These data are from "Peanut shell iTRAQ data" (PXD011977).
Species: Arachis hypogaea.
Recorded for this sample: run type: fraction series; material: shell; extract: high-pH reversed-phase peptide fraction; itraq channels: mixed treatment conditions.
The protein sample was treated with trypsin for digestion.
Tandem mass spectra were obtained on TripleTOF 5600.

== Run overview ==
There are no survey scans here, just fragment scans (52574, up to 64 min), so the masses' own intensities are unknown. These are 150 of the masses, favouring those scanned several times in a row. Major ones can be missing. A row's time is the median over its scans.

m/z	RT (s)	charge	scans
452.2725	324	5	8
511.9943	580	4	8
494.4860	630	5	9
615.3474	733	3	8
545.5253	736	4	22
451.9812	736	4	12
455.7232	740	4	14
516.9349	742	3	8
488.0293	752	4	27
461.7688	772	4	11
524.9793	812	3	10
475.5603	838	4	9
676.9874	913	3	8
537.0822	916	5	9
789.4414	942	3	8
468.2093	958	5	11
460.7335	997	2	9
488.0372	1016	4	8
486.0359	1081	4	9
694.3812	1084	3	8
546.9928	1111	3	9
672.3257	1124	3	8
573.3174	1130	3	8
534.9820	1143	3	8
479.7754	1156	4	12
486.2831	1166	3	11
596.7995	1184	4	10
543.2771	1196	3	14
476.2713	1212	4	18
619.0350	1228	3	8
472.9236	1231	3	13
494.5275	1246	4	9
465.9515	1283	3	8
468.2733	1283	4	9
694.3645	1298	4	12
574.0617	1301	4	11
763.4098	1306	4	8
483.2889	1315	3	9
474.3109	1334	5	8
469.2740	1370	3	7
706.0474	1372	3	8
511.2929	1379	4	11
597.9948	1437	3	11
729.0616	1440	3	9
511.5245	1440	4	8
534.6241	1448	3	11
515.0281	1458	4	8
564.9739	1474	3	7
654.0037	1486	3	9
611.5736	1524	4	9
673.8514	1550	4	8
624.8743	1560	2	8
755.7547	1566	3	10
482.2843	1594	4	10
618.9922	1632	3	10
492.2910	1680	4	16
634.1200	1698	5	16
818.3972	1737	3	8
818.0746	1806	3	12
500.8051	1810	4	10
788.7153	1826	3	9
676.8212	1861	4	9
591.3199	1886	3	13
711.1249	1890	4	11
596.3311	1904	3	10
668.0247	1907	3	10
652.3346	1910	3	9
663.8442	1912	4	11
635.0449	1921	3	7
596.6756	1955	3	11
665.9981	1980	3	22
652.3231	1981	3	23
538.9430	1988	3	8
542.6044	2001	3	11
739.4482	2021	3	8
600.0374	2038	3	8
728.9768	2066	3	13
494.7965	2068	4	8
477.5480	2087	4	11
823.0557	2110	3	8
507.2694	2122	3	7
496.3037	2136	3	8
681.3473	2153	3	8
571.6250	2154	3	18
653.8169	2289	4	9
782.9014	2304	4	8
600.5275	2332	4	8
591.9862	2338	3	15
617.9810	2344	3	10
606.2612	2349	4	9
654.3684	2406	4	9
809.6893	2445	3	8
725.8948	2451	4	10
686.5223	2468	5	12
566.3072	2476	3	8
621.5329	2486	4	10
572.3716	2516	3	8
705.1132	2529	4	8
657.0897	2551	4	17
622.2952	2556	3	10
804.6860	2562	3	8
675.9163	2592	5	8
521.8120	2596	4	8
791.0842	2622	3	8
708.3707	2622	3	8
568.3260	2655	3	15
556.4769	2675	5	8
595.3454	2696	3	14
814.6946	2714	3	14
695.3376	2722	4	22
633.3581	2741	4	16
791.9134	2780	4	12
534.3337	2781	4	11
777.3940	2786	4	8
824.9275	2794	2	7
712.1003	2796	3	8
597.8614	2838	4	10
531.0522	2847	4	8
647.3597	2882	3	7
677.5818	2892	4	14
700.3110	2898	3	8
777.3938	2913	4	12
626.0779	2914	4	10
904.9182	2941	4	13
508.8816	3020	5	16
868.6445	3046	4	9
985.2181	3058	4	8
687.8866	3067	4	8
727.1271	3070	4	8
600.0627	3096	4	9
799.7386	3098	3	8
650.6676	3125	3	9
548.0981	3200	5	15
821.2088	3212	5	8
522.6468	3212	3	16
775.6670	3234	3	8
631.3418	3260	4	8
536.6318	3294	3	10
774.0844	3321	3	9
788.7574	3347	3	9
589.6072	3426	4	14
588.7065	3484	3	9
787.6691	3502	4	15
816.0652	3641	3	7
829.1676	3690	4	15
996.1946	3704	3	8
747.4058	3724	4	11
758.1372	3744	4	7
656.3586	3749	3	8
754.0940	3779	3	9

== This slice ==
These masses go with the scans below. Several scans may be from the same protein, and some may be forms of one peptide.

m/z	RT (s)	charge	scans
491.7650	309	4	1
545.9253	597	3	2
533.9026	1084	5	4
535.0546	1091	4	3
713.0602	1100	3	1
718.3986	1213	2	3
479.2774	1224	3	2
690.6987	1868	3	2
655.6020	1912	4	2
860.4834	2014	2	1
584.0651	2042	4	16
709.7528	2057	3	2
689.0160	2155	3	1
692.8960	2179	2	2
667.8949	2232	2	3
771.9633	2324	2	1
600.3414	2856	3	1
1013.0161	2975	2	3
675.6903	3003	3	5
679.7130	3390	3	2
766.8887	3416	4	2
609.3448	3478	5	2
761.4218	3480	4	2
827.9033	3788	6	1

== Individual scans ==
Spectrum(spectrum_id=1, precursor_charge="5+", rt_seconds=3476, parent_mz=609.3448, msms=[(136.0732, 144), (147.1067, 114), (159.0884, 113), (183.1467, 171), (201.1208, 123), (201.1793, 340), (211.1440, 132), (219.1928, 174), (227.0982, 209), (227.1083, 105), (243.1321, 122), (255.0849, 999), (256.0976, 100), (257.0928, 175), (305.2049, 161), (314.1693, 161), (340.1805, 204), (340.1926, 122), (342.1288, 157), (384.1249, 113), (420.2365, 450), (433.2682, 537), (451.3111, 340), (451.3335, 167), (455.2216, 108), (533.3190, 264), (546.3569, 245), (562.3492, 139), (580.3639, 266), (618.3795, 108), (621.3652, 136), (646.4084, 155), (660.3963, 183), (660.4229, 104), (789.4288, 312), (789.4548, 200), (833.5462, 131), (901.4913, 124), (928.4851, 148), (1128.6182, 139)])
Likeliest peptide: (+304.21)-QLNEPLEVIDPEIAEIIELEK(+304.21)
Match probability: 90%
Source protein: a variant or close relative of Serine hydroxymethyltransferase (Ahy_A03g011220, A0A445DQ57)
Peaks accounted for: internal EIA = 314.1693, internal DPE = 342.1288, b1 = 433.2682, y1 = 451.3111, b2 = 546.3569, y2-H2O = 562.3492, y2 = 580.3639, b3 = 660.3963, b4 = 789.4288, b7 = 1128.6182

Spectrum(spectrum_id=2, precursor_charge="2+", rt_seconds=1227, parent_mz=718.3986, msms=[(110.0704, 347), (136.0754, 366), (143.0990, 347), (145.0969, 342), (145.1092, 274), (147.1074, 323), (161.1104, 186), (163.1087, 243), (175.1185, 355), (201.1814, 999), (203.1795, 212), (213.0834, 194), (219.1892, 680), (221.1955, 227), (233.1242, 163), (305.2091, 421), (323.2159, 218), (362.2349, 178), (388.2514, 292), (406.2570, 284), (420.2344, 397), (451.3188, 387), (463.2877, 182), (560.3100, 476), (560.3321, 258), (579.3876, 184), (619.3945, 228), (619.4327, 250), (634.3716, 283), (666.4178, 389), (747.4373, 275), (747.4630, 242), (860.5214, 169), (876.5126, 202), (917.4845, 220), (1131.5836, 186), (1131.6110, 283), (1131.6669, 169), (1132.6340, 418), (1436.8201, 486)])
Likeliest peptide: (+304.21)-TIELDASLGGR
Match probability: 90%
Source protein: HP domain-containing protein (Ahy_B06g080266, A0A444YHP5)
Peaks accounted for: y1 = 175.1185, intact tag = 305.2091, b1 = 406.2570, y6 = 560.3100, b5 = 876.5126, y9 = 917.4845

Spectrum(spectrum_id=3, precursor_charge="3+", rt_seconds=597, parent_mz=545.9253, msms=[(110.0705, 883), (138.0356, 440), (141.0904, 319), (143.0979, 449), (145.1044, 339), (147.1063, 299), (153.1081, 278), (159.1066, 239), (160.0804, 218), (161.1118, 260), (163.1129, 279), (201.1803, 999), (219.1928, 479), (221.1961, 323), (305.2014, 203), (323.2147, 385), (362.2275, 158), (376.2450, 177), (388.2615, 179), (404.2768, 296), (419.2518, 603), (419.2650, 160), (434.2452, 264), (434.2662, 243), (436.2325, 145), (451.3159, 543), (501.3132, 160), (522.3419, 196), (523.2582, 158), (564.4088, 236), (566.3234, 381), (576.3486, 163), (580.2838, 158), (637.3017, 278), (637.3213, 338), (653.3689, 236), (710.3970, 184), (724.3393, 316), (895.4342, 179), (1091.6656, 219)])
Likeliest peptide: (+304.21)-GGFSGDSSGGSGFGR
Match probability: 99%
Source protein: DEAD-box ATP-dependent RNA helicase (Ahy_B07g088496, A0A444YEL8)
Peaks accounted for: b1 = 362.2275, b2 = 419.2518, y4 = 436.2325, y5 = 523.2582, b3 = 566.3234, y6 = 580.2838, y7 = 637.3017, b4 = 653.3689, y8 = 724.3393

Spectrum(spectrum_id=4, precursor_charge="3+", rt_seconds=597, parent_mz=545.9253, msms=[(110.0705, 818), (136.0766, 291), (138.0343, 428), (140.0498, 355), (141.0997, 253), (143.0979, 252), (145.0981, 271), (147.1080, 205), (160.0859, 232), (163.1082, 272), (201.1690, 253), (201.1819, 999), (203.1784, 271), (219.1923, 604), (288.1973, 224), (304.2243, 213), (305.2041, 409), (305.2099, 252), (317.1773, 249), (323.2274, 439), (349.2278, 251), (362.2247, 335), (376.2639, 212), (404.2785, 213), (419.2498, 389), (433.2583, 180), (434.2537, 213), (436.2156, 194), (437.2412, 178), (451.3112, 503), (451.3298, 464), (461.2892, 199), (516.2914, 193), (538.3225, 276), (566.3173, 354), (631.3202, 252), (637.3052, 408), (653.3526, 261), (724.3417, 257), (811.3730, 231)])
Same precursor as scan 3 and at about the same time. Recurring here: that scan's b2, b3, y7 and y8.
Likeliest peptide: (+304.21)-GGFSGDSSGGSGFGR
Match probability: 90%
Source protein: DEAD-box ATP-dependent RNA helicase (Ahy_B07g088496, A0A444YEL8)
Peaks accounted for: intact tag = 305.2099, b2 = 419.2498, a3 = 538.3225, b3 = 566.3173, y7 = 637.3052, b4 = 653.3526, y8 = 724.3417, y9 = 811.3730

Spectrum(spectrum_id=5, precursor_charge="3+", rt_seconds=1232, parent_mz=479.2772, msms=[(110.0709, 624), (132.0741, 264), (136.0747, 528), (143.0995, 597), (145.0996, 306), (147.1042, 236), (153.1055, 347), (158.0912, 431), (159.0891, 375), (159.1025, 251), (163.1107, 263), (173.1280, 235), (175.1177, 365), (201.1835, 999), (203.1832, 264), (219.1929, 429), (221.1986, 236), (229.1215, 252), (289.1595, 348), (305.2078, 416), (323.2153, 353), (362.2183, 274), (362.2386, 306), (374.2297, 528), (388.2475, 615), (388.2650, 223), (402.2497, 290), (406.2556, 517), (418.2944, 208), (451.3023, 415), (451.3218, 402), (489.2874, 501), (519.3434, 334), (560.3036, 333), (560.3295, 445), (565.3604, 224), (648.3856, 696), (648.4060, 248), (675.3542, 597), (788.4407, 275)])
Likeliest peptide: (+304.21)-TIELDASLGGR
Match probability: 99%
Source protein: HP domain-containing protein (Ahy_B06g080266, A0A444YHP5)
Peaks accounted for: y1-NH3 = 158.0912, y1 = 175.1177, y3 = 289.1595, y4 = 402.2497, b1 = 406.2556, y5 = 489.2874, b2 = 519.3434, b3 = 648.3856, y7 = 675.3542, y8 = 788.4407

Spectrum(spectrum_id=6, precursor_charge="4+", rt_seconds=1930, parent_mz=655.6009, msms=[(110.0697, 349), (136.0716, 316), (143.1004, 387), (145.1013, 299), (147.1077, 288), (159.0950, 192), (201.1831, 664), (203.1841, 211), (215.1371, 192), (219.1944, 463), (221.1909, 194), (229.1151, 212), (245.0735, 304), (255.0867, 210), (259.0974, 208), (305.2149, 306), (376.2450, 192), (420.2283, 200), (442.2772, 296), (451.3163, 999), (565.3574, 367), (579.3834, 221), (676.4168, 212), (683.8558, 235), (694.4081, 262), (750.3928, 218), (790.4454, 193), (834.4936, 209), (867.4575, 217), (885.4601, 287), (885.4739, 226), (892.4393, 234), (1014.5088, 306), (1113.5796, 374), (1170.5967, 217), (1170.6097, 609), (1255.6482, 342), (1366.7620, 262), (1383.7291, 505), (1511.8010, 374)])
Likeliest peptide: (+304.21)-HLENSLDGLTIDEALENK(+304.21)
Match probability: 90%
Source protein: Lipoxygenase (Ahy_A09g042344, A0A445BFL9)
Peaks accounted for: H immonium = 110.0697, intact tag = 305.2149, b1 = 442.2772, y1 = 451.3163, y2 = 565.3574, b10-H2O 2+ = 683.8558, y3 = 694.4081, b5-H2O = 867.4575, b5 = 885.4739, b7 = 1113.5796, b8 = 1170.6097

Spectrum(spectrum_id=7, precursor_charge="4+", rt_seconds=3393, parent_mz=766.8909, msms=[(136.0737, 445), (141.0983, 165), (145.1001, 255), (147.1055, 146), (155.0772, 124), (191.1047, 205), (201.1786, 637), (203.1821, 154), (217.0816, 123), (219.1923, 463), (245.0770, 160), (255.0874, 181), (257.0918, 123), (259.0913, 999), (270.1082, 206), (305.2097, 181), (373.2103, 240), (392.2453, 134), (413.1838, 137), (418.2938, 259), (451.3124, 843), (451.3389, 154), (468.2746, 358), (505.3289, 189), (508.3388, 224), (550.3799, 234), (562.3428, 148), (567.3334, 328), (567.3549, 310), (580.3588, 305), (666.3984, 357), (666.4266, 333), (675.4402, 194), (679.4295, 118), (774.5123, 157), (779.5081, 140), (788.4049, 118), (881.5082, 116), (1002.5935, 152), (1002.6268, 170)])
Likeliest peptide: (+304.21)-YVVIDEADQMLQVGFQEDVEK(+304.21) with an M+1 precursor
Match probability: 35%
Lower-ranked matches: (+304.21)-YVVLDEADQMLQVGFQEDVEK(+304.21) with an M+1 precursor 35%
Leucine and isoleucine cannot be told apart here.
Source protein: DEAD-box ATP-dependent RNA helicase (Ahy_B07g088496, A0A444YEL8), if the peptide is right
Peaks accounted for, assuming the first: Y immonium = 136.0737, intact tag = 305.2097, y1 = 451.3124, b1 = 468.2746, y2-H2O = 562.3428, b2 = 567.3549, y2 = 580.3588, y3 = 679.4295, b4 = 779.5081

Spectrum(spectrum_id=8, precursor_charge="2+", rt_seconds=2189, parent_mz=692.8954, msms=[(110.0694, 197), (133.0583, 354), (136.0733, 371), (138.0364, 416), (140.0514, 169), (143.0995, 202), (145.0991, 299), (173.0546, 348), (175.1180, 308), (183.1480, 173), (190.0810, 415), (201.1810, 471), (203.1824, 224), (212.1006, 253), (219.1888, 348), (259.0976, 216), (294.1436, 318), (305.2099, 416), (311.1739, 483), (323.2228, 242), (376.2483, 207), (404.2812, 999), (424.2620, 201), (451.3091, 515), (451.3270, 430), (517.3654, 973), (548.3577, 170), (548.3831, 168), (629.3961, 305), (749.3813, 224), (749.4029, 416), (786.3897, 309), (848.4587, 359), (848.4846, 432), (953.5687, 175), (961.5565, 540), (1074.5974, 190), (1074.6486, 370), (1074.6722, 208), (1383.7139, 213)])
Likeliest peptide: NPVIIVGAGIFER
Match probability: 99%
Source protein: NADH dehydrogenase [ubiquinone] iron-sulfur protein 1, mitochondrial (Ahy_A03g011295, A0A445DQB8)
Peaks accounted for: y1 = 175.1180, b2 = 212.1006, b3-NH3 = 294.1436, b3 = 311.1739, b4 = 424.2620, y7 = 749.4029, y8 = 848.4587, y9 = 961.5565, y10 = 1074.6486

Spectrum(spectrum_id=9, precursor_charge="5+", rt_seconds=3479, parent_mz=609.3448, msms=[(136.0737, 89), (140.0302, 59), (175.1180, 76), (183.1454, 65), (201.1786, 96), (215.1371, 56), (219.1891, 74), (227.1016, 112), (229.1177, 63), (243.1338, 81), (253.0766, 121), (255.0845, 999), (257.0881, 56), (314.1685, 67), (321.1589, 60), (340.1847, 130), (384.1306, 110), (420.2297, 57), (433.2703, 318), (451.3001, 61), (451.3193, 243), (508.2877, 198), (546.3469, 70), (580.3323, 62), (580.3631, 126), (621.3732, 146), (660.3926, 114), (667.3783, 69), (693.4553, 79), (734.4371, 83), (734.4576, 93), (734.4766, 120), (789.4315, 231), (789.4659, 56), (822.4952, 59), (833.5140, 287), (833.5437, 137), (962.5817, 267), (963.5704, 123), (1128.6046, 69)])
Same precursor as scan 1 and at about the same time. The peaks in common include that scan's b1, b2, b3, b4, b7, y1 and y2.
Likeliest peptide: (+304.21)-QLNEPLEVIDPEIAEIIELEK(+304.21)
Match probability: 90%
Source protein: a variant or close relative of Serine hydroxymethyltransferase (Ahy_A03g011220, A0A445DQ57)
Peaks accounted for: internal EIA = 314.1685, internal EPL = 340.1847, b1 = 433.2703, y1 = 451.3193, b2 = 546.3469, y2 = 580.3631, b3 = 660.3926, y3 = 693.4553, b4 = 789.4315, y4 = 822.4952, b7 = 1128.6046

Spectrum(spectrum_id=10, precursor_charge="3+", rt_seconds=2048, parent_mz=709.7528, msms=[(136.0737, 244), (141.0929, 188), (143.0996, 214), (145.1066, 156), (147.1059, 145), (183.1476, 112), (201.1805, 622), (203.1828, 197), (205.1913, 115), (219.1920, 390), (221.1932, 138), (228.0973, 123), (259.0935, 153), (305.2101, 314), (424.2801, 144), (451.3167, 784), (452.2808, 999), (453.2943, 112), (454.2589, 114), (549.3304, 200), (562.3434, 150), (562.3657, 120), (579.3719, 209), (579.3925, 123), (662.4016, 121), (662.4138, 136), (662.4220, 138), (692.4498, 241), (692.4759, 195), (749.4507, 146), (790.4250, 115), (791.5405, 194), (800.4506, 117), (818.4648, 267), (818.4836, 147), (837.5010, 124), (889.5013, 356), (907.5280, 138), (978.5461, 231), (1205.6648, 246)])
Likeliest peptide: (+304.21)-FPLSSAASSALVIQK(+304.21)
Match probability: 99%
Source protein: a variant or close relative of Macro domain-containing protein (Ahy_B06g085344, A0A444YU81)
Peaks accounted for: intact tag = 305.2101, a1 = 424.2801, y1 = 451.3167, b1 = 452.2808, b2 = 549.3304, y2-NH3 = 562.3434, y2 = 579.3719, b3 = 662.4138, y3 = 692.4498, b4 = 749.4507, y4 = 791.5405, b5-H2O = 818.4648, b6-H2O = 889.5013, b6 = 907.5280, b7 = 978.5461, b10-H2O = 1205.6648

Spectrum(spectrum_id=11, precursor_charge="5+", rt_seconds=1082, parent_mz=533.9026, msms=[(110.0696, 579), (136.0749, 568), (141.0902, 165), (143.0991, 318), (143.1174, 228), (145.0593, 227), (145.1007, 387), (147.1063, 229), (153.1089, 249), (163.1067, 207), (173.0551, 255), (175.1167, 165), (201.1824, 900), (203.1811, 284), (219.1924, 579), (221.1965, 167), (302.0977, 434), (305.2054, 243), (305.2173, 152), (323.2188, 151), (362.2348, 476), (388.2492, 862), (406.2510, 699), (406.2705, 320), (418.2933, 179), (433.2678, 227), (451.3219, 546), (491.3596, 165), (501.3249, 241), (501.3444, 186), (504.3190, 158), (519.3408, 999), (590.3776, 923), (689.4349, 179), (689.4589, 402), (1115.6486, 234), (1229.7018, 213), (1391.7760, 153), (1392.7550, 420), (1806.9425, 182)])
Likeliest peptide: (+304.21)-TIAVVAN(+0.98)GEIYNHEELRK(+304.21)
Match probability: 45%
Lower-ranked matches: (+304.21)-TIAVVANGEIYNHEELRK(+304.21) with an M+1 precursor 45%
Either deamidation, or the instrument picked a heavier isotope.
Source protein: Asparagine synthetase [glutamine-hydrolyzing] (Ahy_B01g051735, A0A445AMV9)
Peaks accounted for, assuming the first: H immonium = 110.0696, Y immonium = 136.0749, internal N(+0.98)GE = 302.0977, y1 = 451.3219, b2-H2O = 501.3249, b2 = 519.3408, b3 = 590.3776, b4 = 689.4589, y6 = 1115.6486, y7 = 1229.7018, y8 = 1392.7550, y12 = 1806.9425

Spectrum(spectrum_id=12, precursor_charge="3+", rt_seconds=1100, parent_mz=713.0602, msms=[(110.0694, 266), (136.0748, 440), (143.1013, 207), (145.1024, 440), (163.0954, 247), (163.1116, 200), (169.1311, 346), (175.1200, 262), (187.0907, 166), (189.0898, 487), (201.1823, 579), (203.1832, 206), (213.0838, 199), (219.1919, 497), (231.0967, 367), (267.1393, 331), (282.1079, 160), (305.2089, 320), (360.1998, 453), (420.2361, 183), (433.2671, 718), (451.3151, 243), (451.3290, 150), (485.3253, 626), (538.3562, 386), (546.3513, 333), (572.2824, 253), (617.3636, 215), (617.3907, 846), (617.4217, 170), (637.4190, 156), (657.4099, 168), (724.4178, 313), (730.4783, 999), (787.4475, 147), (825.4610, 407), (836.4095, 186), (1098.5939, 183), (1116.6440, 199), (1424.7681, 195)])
Likeliest peptide: (+304.21)-QLALPDSSPVTGESK(+304.21)
Match probability: 99%
Source protein: Acyl carrier protein (Ahy_B06g081132, A0A444YK44)
Peaks accounted for: b1 = 433.2671, y1 = 451.3151, y2 = 538.3562, b2 = 546.3513, b3 = 617.3907, y4 = 724.4178, b4 = 730.4783, y5 = 825.4610, b8-H2O = 1098.5939

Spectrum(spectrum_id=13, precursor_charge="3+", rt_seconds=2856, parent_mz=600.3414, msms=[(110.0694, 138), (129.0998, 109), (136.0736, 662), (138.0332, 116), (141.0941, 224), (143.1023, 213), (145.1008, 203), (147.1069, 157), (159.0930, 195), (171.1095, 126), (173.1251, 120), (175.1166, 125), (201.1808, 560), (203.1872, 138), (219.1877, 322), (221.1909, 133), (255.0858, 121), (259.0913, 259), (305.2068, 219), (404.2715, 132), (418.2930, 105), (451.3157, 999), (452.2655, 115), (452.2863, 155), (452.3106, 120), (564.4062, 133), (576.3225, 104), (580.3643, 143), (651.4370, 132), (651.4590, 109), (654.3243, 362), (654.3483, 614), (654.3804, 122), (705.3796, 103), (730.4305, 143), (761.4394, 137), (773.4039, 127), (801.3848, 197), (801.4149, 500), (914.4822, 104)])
Likeliest peptide: (+304.21)-FSDFLAYSLK(+304.21)
Match probability: 99%
Source protein: Lipoxygenase (Ahy_A09g042344, A0A445BFL9)
Peaks accounted for: Y immonium = 136.0736, y1 = 451.3157, b1 = 452.2863, y2 = 564.4062, y3 = 651.4370, b3 = 654.3483, b4 = 801.4149, b5 = 914.4822

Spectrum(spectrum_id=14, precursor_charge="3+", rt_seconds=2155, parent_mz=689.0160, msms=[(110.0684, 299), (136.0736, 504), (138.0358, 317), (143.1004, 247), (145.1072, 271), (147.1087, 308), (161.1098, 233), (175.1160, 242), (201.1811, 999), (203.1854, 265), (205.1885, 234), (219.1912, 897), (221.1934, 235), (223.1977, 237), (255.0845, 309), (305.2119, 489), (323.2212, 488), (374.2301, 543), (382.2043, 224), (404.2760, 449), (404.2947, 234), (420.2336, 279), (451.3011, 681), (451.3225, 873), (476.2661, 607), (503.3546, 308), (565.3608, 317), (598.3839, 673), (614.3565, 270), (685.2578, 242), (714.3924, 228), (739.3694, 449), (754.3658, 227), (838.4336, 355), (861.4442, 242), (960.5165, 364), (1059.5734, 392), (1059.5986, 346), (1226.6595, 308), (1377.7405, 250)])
Likeliest peptide: unidentified

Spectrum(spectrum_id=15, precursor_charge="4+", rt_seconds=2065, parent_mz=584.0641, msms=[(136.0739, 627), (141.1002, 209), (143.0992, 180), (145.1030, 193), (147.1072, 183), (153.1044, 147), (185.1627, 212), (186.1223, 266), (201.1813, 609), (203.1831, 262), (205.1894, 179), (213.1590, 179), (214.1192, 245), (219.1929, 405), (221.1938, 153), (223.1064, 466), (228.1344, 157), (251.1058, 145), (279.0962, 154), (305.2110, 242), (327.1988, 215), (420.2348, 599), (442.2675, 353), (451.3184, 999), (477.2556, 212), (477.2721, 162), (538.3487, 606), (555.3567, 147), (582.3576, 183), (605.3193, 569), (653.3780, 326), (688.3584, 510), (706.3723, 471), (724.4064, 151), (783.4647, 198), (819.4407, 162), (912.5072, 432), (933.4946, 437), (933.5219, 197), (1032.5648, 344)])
Likeliest peptide: no confident match

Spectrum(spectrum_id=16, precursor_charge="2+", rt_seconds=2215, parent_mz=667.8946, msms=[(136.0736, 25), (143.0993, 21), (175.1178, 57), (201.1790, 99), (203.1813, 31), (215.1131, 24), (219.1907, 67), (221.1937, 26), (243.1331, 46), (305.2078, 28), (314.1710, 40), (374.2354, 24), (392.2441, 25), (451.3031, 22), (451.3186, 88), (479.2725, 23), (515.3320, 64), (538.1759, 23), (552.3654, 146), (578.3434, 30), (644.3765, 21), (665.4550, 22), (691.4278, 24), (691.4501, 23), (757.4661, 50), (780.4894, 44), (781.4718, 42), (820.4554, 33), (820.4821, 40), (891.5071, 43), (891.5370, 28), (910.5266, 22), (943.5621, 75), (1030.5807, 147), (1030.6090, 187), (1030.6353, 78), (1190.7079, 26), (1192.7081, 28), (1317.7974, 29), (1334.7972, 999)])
Likeliest peptide: (+304.21)-SSVLEALVGR
Match probability: 99%
Source protein: Dynamin-related protein 3A (Ahy_B10g101201, A0A444WZ08)
Peaks accounted for: y1 = 175.1178, y2-NH3 = 215.1131, y6-NH3 2+ = 314.1710, b1 = 392.2441, b2 = 479.2725, y5 = 515.3320, b3 = 578.3434, y6 = 644.3765, b4 = 691.4278, y7 = 757.4661, b5 = 820.4821, b6 = 891.5071, y9 = 943.5621, precursor = 1334.7972

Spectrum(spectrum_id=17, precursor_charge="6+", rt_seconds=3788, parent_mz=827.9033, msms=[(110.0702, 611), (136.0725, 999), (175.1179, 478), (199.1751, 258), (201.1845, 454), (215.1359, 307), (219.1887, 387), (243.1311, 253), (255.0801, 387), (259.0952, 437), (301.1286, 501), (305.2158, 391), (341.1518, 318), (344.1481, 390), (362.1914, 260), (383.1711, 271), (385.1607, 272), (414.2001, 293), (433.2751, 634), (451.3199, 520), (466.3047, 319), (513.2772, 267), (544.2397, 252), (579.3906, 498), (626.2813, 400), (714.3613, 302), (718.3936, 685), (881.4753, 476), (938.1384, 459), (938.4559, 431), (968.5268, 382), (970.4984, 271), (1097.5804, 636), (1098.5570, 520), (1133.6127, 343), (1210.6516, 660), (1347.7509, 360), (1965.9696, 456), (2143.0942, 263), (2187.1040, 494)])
Likeliest peptide: (+304.21)-QVADYLGTVHHEFHFTPQDGIDAIEDVIYHIESYELTTVR
Match probability: 60%
Source protein: Asparagine synthetase [glutamine-hydrolyzing] (Ahy_B01g051735, A0A445AMV9), if the peptide is right
Peaks accounted for: H immonium = 110.0702, y1 = 175.1179, intact tag = 305.2158, internal EDV = 344.1481, internal QDGI = 414.2001, b1 = 433.2751, internal PQDGID = 626.2813, b4 = 718.3936, b5 = 881.4753, b22 3+ = 938.1384, y8 = 968.5268, y10 = 1210.6516, b16 = 2187.1040

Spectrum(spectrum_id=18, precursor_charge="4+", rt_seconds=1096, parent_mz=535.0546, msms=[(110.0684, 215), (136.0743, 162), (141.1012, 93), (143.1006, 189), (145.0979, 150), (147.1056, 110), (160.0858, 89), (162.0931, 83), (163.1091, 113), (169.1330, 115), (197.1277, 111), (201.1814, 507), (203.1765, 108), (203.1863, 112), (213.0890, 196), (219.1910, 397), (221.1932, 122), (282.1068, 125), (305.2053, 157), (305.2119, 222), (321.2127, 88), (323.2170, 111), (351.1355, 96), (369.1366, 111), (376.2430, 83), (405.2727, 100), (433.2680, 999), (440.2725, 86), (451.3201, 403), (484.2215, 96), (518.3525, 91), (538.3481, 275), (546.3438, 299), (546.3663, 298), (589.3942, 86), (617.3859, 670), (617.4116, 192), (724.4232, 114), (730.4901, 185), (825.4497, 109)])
Same neutral mass as scan 12, in a different charge state and at about the same time. Recurring here: scan 12's b1, b3, b4, y1, y2, y4 and y5.
Likeliest peptide: (+304.21)-QLALPDSSPVTGESK(+304.21)
Match probability: 50%
Lower-ranked matches: (+304.21)-QLALPEGSIVTGESK(+304.21) 50%
The fragments do not clearly separate these candidates.
Source protein: Acyl carrier protein (Ahy_B06g081132, A0A444YK44), if the peptide is right
Peaks accounted for, assuming the first: intact tag = 305.2119, a1 = 405.2727, b1 = 433.2680, y1 = 451.3201, a2 = 518.3525, y2 = 538.3481, a3 = 589.3942, b3 = 617.3859, y4 = 724.4232, b4 = 730.4901, y5 = 825.4497

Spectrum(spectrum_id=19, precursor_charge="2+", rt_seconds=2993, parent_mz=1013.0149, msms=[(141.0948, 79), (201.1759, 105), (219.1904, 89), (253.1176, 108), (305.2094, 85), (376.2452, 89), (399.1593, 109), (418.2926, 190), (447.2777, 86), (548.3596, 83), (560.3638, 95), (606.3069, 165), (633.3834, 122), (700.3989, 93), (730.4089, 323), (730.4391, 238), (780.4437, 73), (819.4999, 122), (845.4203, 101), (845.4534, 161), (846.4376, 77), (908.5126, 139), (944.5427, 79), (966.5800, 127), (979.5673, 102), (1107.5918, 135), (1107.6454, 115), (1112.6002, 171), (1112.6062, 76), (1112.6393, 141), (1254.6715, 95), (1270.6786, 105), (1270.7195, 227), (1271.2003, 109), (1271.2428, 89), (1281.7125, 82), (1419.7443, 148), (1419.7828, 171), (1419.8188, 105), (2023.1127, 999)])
Likeliest peptide: (+304.21)-GEDGLFAGLSNPFLAGR
Match probability: 60%
Source protein: anthranilate synthase (Ahy_B03g061937, A0A444ZST1), if the peptide is right
Peaks accounted for: b3 = 606.3069, y14 = 1419.7828

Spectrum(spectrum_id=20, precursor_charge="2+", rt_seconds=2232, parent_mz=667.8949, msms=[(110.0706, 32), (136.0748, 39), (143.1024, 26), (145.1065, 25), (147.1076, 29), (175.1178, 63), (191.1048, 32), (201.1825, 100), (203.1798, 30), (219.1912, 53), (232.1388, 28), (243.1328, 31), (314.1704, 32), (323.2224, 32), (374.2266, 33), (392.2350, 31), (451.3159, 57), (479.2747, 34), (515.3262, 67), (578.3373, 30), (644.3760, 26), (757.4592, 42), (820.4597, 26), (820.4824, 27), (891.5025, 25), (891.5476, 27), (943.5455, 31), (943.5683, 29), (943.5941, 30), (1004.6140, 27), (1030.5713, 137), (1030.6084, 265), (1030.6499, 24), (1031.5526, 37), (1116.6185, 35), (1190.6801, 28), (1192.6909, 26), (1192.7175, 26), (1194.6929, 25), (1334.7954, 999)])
Same precursor as scan 16 and at about the same time. The peaks in common include scan 16's b3, b5, b6, y1, y5, y6, y7 and y9.
Likeliest peptide: (+304.21)-SSVLEALVGR
Match probability: 90%
Source protein: Dynamin-related protein 3A (Ahy_B10g101201, A0A444WZ08)
Peaks accounted for: y1 = 175.1178, y2 = 232.1388, y6-NH3 2+ = 314.1704, b1 = 392.2350, b2 = 479.2747, y5 = 515.3262, b3 = 578.3373, y6 = 644.3760, y7 = 757.4592, b5 = 820.4824, b6 = 891.5025, y9 = 943.5683, precursor = 1334.7954

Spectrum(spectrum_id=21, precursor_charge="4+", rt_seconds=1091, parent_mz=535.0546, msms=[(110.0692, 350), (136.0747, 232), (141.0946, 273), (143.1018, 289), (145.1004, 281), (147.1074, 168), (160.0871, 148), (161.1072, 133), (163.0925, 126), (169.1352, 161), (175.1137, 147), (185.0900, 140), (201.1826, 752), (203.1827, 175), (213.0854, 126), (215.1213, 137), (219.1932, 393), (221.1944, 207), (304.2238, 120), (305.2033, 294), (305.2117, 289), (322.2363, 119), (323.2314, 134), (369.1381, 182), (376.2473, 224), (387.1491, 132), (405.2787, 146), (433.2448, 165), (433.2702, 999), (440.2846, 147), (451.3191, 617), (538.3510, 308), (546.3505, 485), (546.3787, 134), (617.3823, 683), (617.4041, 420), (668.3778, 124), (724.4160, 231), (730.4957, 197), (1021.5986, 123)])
Likeliest peptide: (+304.21)-QLALPEGSIVTGESK(+304.21)
Match probability: 80%
Peaks accounted for: intact tag = 305.2117, a1 = 405.2787, b1 = 433.2702, y1 = 451.3191, y2 = 538.3510, b2 = 546.3505, b3 = 617.3823, y4 = 724.4160

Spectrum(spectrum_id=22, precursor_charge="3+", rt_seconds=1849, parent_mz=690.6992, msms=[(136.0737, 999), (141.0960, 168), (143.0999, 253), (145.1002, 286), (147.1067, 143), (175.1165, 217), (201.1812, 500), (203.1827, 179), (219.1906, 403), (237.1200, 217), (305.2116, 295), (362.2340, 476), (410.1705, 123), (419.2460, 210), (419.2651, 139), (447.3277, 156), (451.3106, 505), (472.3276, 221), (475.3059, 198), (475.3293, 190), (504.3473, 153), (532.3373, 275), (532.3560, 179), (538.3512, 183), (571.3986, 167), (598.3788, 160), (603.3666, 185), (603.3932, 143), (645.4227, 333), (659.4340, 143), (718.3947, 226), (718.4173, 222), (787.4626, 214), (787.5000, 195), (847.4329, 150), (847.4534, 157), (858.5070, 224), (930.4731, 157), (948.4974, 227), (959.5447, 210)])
Likeliest peptide: (+304.21)-GLQDETYTAESVALIR
Match probability: 99%
Source protein: HP domain-containing protein (Ahy_B06g080266, A0A444YHP5)
Peaks accounted for: Y immonium = 136.0737, y1 = 175.1165, intact tag = 305.2116, b1 = 362.2340, a2 = 447.3277, y4 = 472.3276, y5 = 571.3986, b3 = 603.3666, b4 = 718.3947, y7 = 787.4626, b5 = 847.4534, y8 = 858.5070, b6-H2O = 930.4731, b6 = 948.4974, y9 = 959.5447

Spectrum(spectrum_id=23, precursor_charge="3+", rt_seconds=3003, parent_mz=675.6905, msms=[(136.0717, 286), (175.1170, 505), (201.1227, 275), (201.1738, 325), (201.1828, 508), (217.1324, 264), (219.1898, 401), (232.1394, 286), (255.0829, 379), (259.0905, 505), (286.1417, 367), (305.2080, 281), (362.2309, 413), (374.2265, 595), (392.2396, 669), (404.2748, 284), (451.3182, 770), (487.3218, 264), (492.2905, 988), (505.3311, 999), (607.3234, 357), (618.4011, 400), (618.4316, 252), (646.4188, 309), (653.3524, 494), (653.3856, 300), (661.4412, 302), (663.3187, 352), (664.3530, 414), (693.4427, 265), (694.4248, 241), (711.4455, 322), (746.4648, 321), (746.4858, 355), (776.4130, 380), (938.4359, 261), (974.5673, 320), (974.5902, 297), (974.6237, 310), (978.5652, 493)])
Likeliest peptide: (+304.21)-SILAGLDLNC(+57.02)GNFLGR with an M+1 precursor
Match probability: 85%
Source protein: Fibronectin type III-like domain-containing protein (Ahy_B03g062198, A0A444ZTH0)
Peaks accounted for: y1 = 175.1170, y2 = 232.1394, intact tag = 305.2080, b1 = 392.2396, b2-H2O = 487.3218, y4 = 492.2905, b2 = 505.3311, b3 = 618.4011, b5 = 746.4648, b7 = 974.5902

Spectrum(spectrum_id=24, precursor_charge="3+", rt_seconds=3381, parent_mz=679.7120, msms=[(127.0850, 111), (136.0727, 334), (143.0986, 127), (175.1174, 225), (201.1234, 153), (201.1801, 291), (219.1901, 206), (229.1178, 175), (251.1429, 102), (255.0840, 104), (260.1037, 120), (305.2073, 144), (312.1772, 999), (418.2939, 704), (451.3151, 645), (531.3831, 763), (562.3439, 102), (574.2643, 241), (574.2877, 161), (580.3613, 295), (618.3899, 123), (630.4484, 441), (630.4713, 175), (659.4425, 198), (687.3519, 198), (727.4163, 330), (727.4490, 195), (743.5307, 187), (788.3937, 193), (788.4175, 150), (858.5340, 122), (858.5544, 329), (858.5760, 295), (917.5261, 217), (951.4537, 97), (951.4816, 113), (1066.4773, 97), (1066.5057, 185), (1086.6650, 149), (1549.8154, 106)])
Likeliest peptide: (+304.21)-LLVLDIDYTLFDHR
Match probability: 99%
Source protein: protein-serine/threonine phosphatase (Ahy_B03g062361, A0A444ZUD6)
Peaks accounted for: Y immonium = 136.0727, y1 = 175.1174, internal LD-CO = 201.1234, internal LD = 229.1178, y2 = 312.1772, b1 = 418.2939, b2 = 531.3831, y4 = 574.2643, b3 = 630.4484, y5 = 687.3519, b4 = 743.5307, y6 = 788.3937, b5 = 858.5544, y7 = 951.4816, y8 = 1066.5057, b7 = 1086.6650

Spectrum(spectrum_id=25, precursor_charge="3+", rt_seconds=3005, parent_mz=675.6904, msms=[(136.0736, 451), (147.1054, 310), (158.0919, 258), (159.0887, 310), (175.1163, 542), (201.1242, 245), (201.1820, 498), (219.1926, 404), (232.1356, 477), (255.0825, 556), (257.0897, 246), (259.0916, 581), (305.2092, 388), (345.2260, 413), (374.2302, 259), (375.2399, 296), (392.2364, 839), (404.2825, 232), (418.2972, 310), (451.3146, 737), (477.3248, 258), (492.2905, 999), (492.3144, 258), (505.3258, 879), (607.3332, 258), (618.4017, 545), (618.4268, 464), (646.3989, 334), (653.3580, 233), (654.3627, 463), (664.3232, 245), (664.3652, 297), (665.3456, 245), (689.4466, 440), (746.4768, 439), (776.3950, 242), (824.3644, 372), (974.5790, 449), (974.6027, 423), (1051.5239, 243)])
Likeliest peptide: (+304.21)-SILAGLDLNC(+57.02)GNFLGR with an M+1 precursor
Match probability: 90%
Source protein: Fibronectin type III-like domain-containing protein (Ahy_B03g062198, A0A444ZTH0)
Peaks accounted for: y1-NH3 = 158.0919, y1 = 175.1163, intact tag = 305.2092, y3 = 345.2260, a2 = 477.3248, y4 = 492.2905, b2 = 505.3258, b3 = 618.4017, b4 = 689.4466, b5 = 746.4768, b7 = 974.5790

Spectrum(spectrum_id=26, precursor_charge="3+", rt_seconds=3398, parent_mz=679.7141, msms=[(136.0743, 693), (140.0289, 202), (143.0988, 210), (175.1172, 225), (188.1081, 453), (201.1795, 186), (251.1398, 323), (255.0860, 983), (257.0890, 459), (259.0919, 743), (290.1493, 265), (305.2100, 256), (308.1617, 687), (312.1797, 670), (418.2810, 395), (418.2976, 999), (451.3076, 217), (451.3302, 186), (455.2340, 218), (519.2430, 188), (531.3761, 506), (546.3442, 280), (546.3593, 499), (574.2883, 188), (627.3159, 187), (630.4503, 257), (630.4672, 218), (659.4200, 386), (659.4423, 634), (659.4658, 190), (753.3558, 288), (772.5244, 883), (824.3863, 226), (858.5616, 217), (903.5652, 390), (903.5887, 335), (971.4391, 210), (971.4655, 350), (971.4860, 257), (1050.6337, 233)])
The same precursor as scan 24 and at about the same time. Recurring here: scan 24's b1, b2, b3, b5, y1 and y2.
Likeliest peptide: (+304.21)-LLVLDIDYTLFDHR
Match probability: 90%
Source protein: protein-serine/threonine phosphatase (Ahy_B03g062361, A0A444ZUD6)
Peaks accounted for: Y immonium = 136.0743, y1 = 175.1172, y2 = 312.1797, b1 = 418.2976, b2 = 531.3761, b3 = 630.4503, b5 = 858.5616

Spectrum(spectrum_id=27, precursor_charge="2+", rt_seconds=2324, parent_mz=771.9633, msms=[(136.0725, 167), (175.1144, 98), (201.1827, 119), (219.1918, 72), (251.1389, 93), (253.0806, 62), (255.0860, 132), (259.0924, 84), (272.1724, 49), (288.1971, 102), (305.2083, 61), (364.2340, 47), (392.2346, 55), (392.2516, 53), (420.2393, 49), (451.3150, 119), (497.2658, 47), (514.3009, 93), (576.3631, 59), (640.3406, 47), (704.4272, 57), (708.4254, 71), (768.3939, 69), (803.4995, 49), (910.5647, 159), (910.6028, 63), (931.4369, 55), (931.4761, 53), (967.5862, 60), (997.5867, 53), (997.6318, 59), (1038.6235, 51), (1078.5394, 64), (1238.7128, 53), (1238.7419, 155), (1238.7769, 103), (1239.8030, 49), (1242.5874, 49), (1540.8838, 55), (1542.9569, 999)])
Likeliest peptide: (+304.21)-SIAQVLLPEIR
Match probability: 99%
Source protein: Lipoxygenase (Ahy_A09g042344, A0A445BFL9)
Peaks accounted for: b1 = 392.2516, y4-NH3 = 497.2658, y4 = 514.3009, b3 = 576.3631, b4 = 704.4272, b5 = 803.4995, y8 = 967.5862, y9 = 1038.6235, b9-NH3 = 1238.7419, precursor = 1542.9569

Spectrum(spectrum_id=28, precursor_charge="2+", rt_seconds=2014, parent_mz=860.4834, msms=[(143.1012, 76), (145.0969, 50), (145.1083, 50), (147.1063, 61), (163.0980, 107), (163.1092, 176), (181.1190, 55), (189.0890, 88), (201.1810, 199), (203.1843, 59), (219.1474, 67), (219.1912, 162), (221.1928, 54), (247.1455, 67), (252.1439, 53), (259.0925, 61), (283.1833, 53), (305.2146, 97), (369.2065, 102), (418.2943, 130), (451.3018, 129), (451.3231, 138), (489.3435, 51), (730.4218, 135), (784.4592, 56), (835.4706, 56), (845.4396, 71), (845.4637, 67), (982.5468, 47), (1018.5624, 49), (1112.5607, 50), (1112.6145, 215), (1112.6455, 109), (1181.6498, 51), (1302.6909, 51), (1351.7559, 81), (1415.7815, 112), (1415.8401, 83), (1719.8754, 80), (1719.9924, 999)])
Likeliest peptide: (+304.21)-LANTMFSSLK(+304.21)
Match probability: 90%
Source protein: HP domain-containing protein (Ahy_B06g080266, A0A444YHP5)
Peaks accounted for: intact tag = 305.2146, b1 = 418.2943, y1 = 451.3231, b2 = 489.3435, b5 = 835.4706, b6 = 982.5468, y9 = 1302.6909

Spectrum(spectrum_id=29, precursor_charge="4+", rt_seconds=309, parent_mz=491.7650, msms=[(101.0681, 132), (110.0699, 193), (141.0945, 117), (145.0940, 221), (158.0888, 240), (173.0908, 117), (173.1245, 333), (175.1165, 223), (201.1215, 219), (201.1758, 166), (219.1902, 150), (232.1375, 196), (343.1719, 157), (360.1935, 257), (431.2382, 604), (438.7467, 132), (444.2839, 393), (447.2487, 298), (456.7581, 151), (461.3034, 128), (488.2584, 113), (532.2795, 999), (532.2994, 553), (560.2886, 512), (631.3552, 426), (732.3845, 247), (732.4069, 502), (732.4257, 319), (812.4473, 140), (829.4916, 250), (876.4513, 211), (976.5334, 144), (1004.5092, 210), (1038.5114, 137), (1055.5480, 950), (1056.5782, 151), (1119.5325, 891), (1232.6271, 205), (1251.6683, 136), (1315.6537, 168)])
Likeliest peptide: (+304.21)-RPM(+15.99)GNQDITVTAQGR
Match probability: 99%
Source protein: Pectinesterase (Ahy_B03g065807, A0A445A2F0)
Peaks accounted for: internal TA-CO = 145.0940, y1-NH3 = 158.0888, internal TA = 173.0908, y1 = 175.1165, internal TV = 201.1215, y2 = 232.1375, y3-NH3 = 343.1719, y3 = 360.1935, y4 = 431.2382, b1 = 461.3034, y5 = 532.2795, b7 2+ = 560.2886, y6 = 631.3552, y7 = 732.4069, b5 = 876.4513, b6 = 1004.5092, b7-CH4SO = 1055.5480, b7 = 1119.5325, b8 = 1232.6271, b9-H2O = 1315.6537

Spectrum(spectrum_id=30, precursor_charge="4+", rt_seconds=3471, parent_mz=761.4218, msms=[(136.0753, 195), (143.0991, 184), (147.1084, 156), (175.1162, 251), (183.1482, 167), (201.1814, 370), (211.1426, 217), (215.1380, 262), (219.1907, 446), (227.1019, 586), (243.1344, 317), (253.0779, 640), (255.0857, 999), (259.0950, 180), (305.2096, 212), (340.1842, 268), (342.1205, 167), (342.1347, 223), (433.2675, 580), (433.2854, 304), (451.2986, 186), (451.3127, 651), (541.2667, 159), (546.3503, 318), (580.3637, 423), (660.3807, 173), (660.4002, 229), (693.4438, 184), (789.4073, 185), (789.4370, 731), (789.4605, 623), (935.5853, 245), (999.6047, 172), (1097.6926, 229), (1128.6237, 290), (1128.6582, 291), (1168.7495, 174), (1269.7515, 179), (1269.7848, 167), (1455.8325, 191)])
The same neutral mass as scan 1, in a different charge state and at about the same time. Shared peaks include that scan's b1, b2, b3, b4, b7, y1 and y2.
Likeliest peptide: (+304.21)-QLNEPLEVIDPEIAEIIELEK(+304.21)
Match probability: 90%
Source protein: a variant or close relative of Serine hydroxymethyltransferase (Ahy_A03g011220, A0A445DQ57)
Peaks accounted for: intact tag = 305.2096, internal EPL = 340.1842, b1 = 433.2675, y1 = 451.3127, b2 = 546.3503, y2 = 580.3637, b3 = 660.4002, y3 = 693.4438, b4 = 789.4370, y5 = 935.5853, b7 = 1128.6237

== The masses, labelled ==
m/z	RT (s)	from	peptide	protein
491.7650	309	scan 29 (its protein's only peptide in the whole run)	(+304.21)-RPM(+15.99)GNQDITVTAQGR	Pectinesterase (A0A445A2F0) (rests on one peptide)
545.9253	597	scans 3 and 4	(+304.21)-GGFSGDSSGGSGFGR	DEAD-box ATP-dependent RNA helicase (A0A444YEL8)
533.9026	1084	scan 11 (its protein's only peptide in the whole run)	(+304.21)-TIAVVAN(+0.98)GEIYNHEELRK(+304.21) (uncertain)	Asparagine synthetase [glutamine-hydrolyzing] (A0A445AMV9) (rests on one peptide)
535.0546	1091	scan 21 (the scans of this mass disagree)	(+304.21)-QLALPEGSIVTGESK(+304.21) (uncertain)	-
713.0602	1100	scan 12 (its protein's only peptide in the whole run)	(+304.21)-QLALPDSSPVTGESK(+304.21)	Acyl carrier protein (A0A444YK44) (rests on one peptide)
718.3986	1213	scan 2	(+304.21)-TIELDASLGGR	HP domain-containing protein (A0A444YHP5)
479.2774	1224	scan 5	(+304.21)-TIELDASLGGR	HP domain-containing protein (A0A444YHP5)
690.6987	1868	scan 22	(+304.21)-GLQDETYTAESVALIR	HP domain-containing protein (A0A444YHP5)
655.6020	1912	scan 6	(+304.21)-HLENSLDGLTIDEALENK(+304.21)	Lipoxygenase (A0A445BFL9)
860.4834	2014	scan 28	(+304.21)-LANTMFSSLK(+304.21)	HP domain-containing protein (A0A444YHP5)
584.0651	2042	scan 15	not assigned	-
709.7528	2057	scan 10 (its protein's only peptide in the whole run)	(+304.21)-FPLSSAASSALVIQK(+304.21)	a variant or close relative of Macro domain-containing protein (A0A444YU81) (rests on one peptide)
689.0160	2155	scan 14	not assigned	-
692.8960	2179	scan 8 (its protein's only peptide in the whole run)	NPVIIVGAGIFER	NADH dehydrogenase [ubiquinone] iron-sulfur protein 1, mitochondrial (A0A445DQB8) (rests on one peptide)
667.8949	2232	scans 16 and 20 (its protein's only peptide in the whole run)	(+304.21)-SSVLEALVGR	Dynamin-related protein 3A (A0A444WZ08) (rests on one peptide)
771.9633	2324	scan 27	(+304.21)-SIAQVLLPEIR	Lipoxygenase (A0A445BFL9)
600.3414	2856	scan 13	(+304.21)-FSDFLAYSLK(+304.21)	Lipoxygenase (A0A445BFL9)
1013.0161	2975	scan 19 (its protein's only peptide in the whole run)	(+304.21)-GEDGLFAGLSNPFLAGR (uncertain)	anthranilate synthase (A0A444ZST1), if the peptide is right (rests on one peptide)
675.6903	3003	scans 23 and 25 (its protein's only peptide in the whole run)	(+304.21)-SILAGLDLNC(+57.02)GNFLGR with an M+1 precursor	Fibronectin type III-like domain-containing protein (A0A444ZTH0) (rests on one peptide)
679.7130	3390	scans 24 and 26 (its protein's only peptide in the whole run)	(+304.21)-LLVLDIDYTLFDHR	protein-serine/threonine phosphatase (A0A444ZUD6) (rests on one peptide)
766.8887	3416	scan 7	(+304.21)-YVVIDEADQMLQVGFQEDVEK(+304.21) with an M+1 precursor (only a guess)	DEAD-box ATP-dependent RNA helicase (A0A444YEL8), if the peptide is right
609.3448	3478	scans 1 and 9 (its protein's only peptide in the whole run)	(+304.21)-QLNEPLEVIDPEIAEIIELEK(+304.21)	a variant or close relative of Serine hydroxymethyltransferase (A0A445DQ57) (rests on one peptide)
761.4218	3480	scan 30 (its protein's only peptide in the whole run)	(+304.21)-QLNEPLEVIDPEIAEIIELEK(+304.21)	a variant or close relative of Serine hydroxymethyltransferase (A0A445DQ57) (rests on one peptide)
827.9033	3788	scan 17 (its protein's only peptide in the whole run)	(+304.21)-QVADYLGTVHHEFHFTPQDGIDAIEDVIYHIESYELTTVR (uncertain)	Asparagine synthetase [glutamine-hydrolyzing] (A0A445AMV9), if the peptide is right (rests on one peptide)

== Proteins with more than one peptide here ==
- Scans 2, 5, 22 and 28: 3 peptides of HP domain-containing protein (Ahy_B06g080266, A0A444YHP5). These scans cover residues 70-80, 442-451 and 494-509 of its 967 residues.
- Scans 6, 13 and 27: 3 peptides of Lipoxygenase (Ahy_A09g042344, A0A445BFL9). These scans cover residues 274-294 and 412-429 of its 871 residues.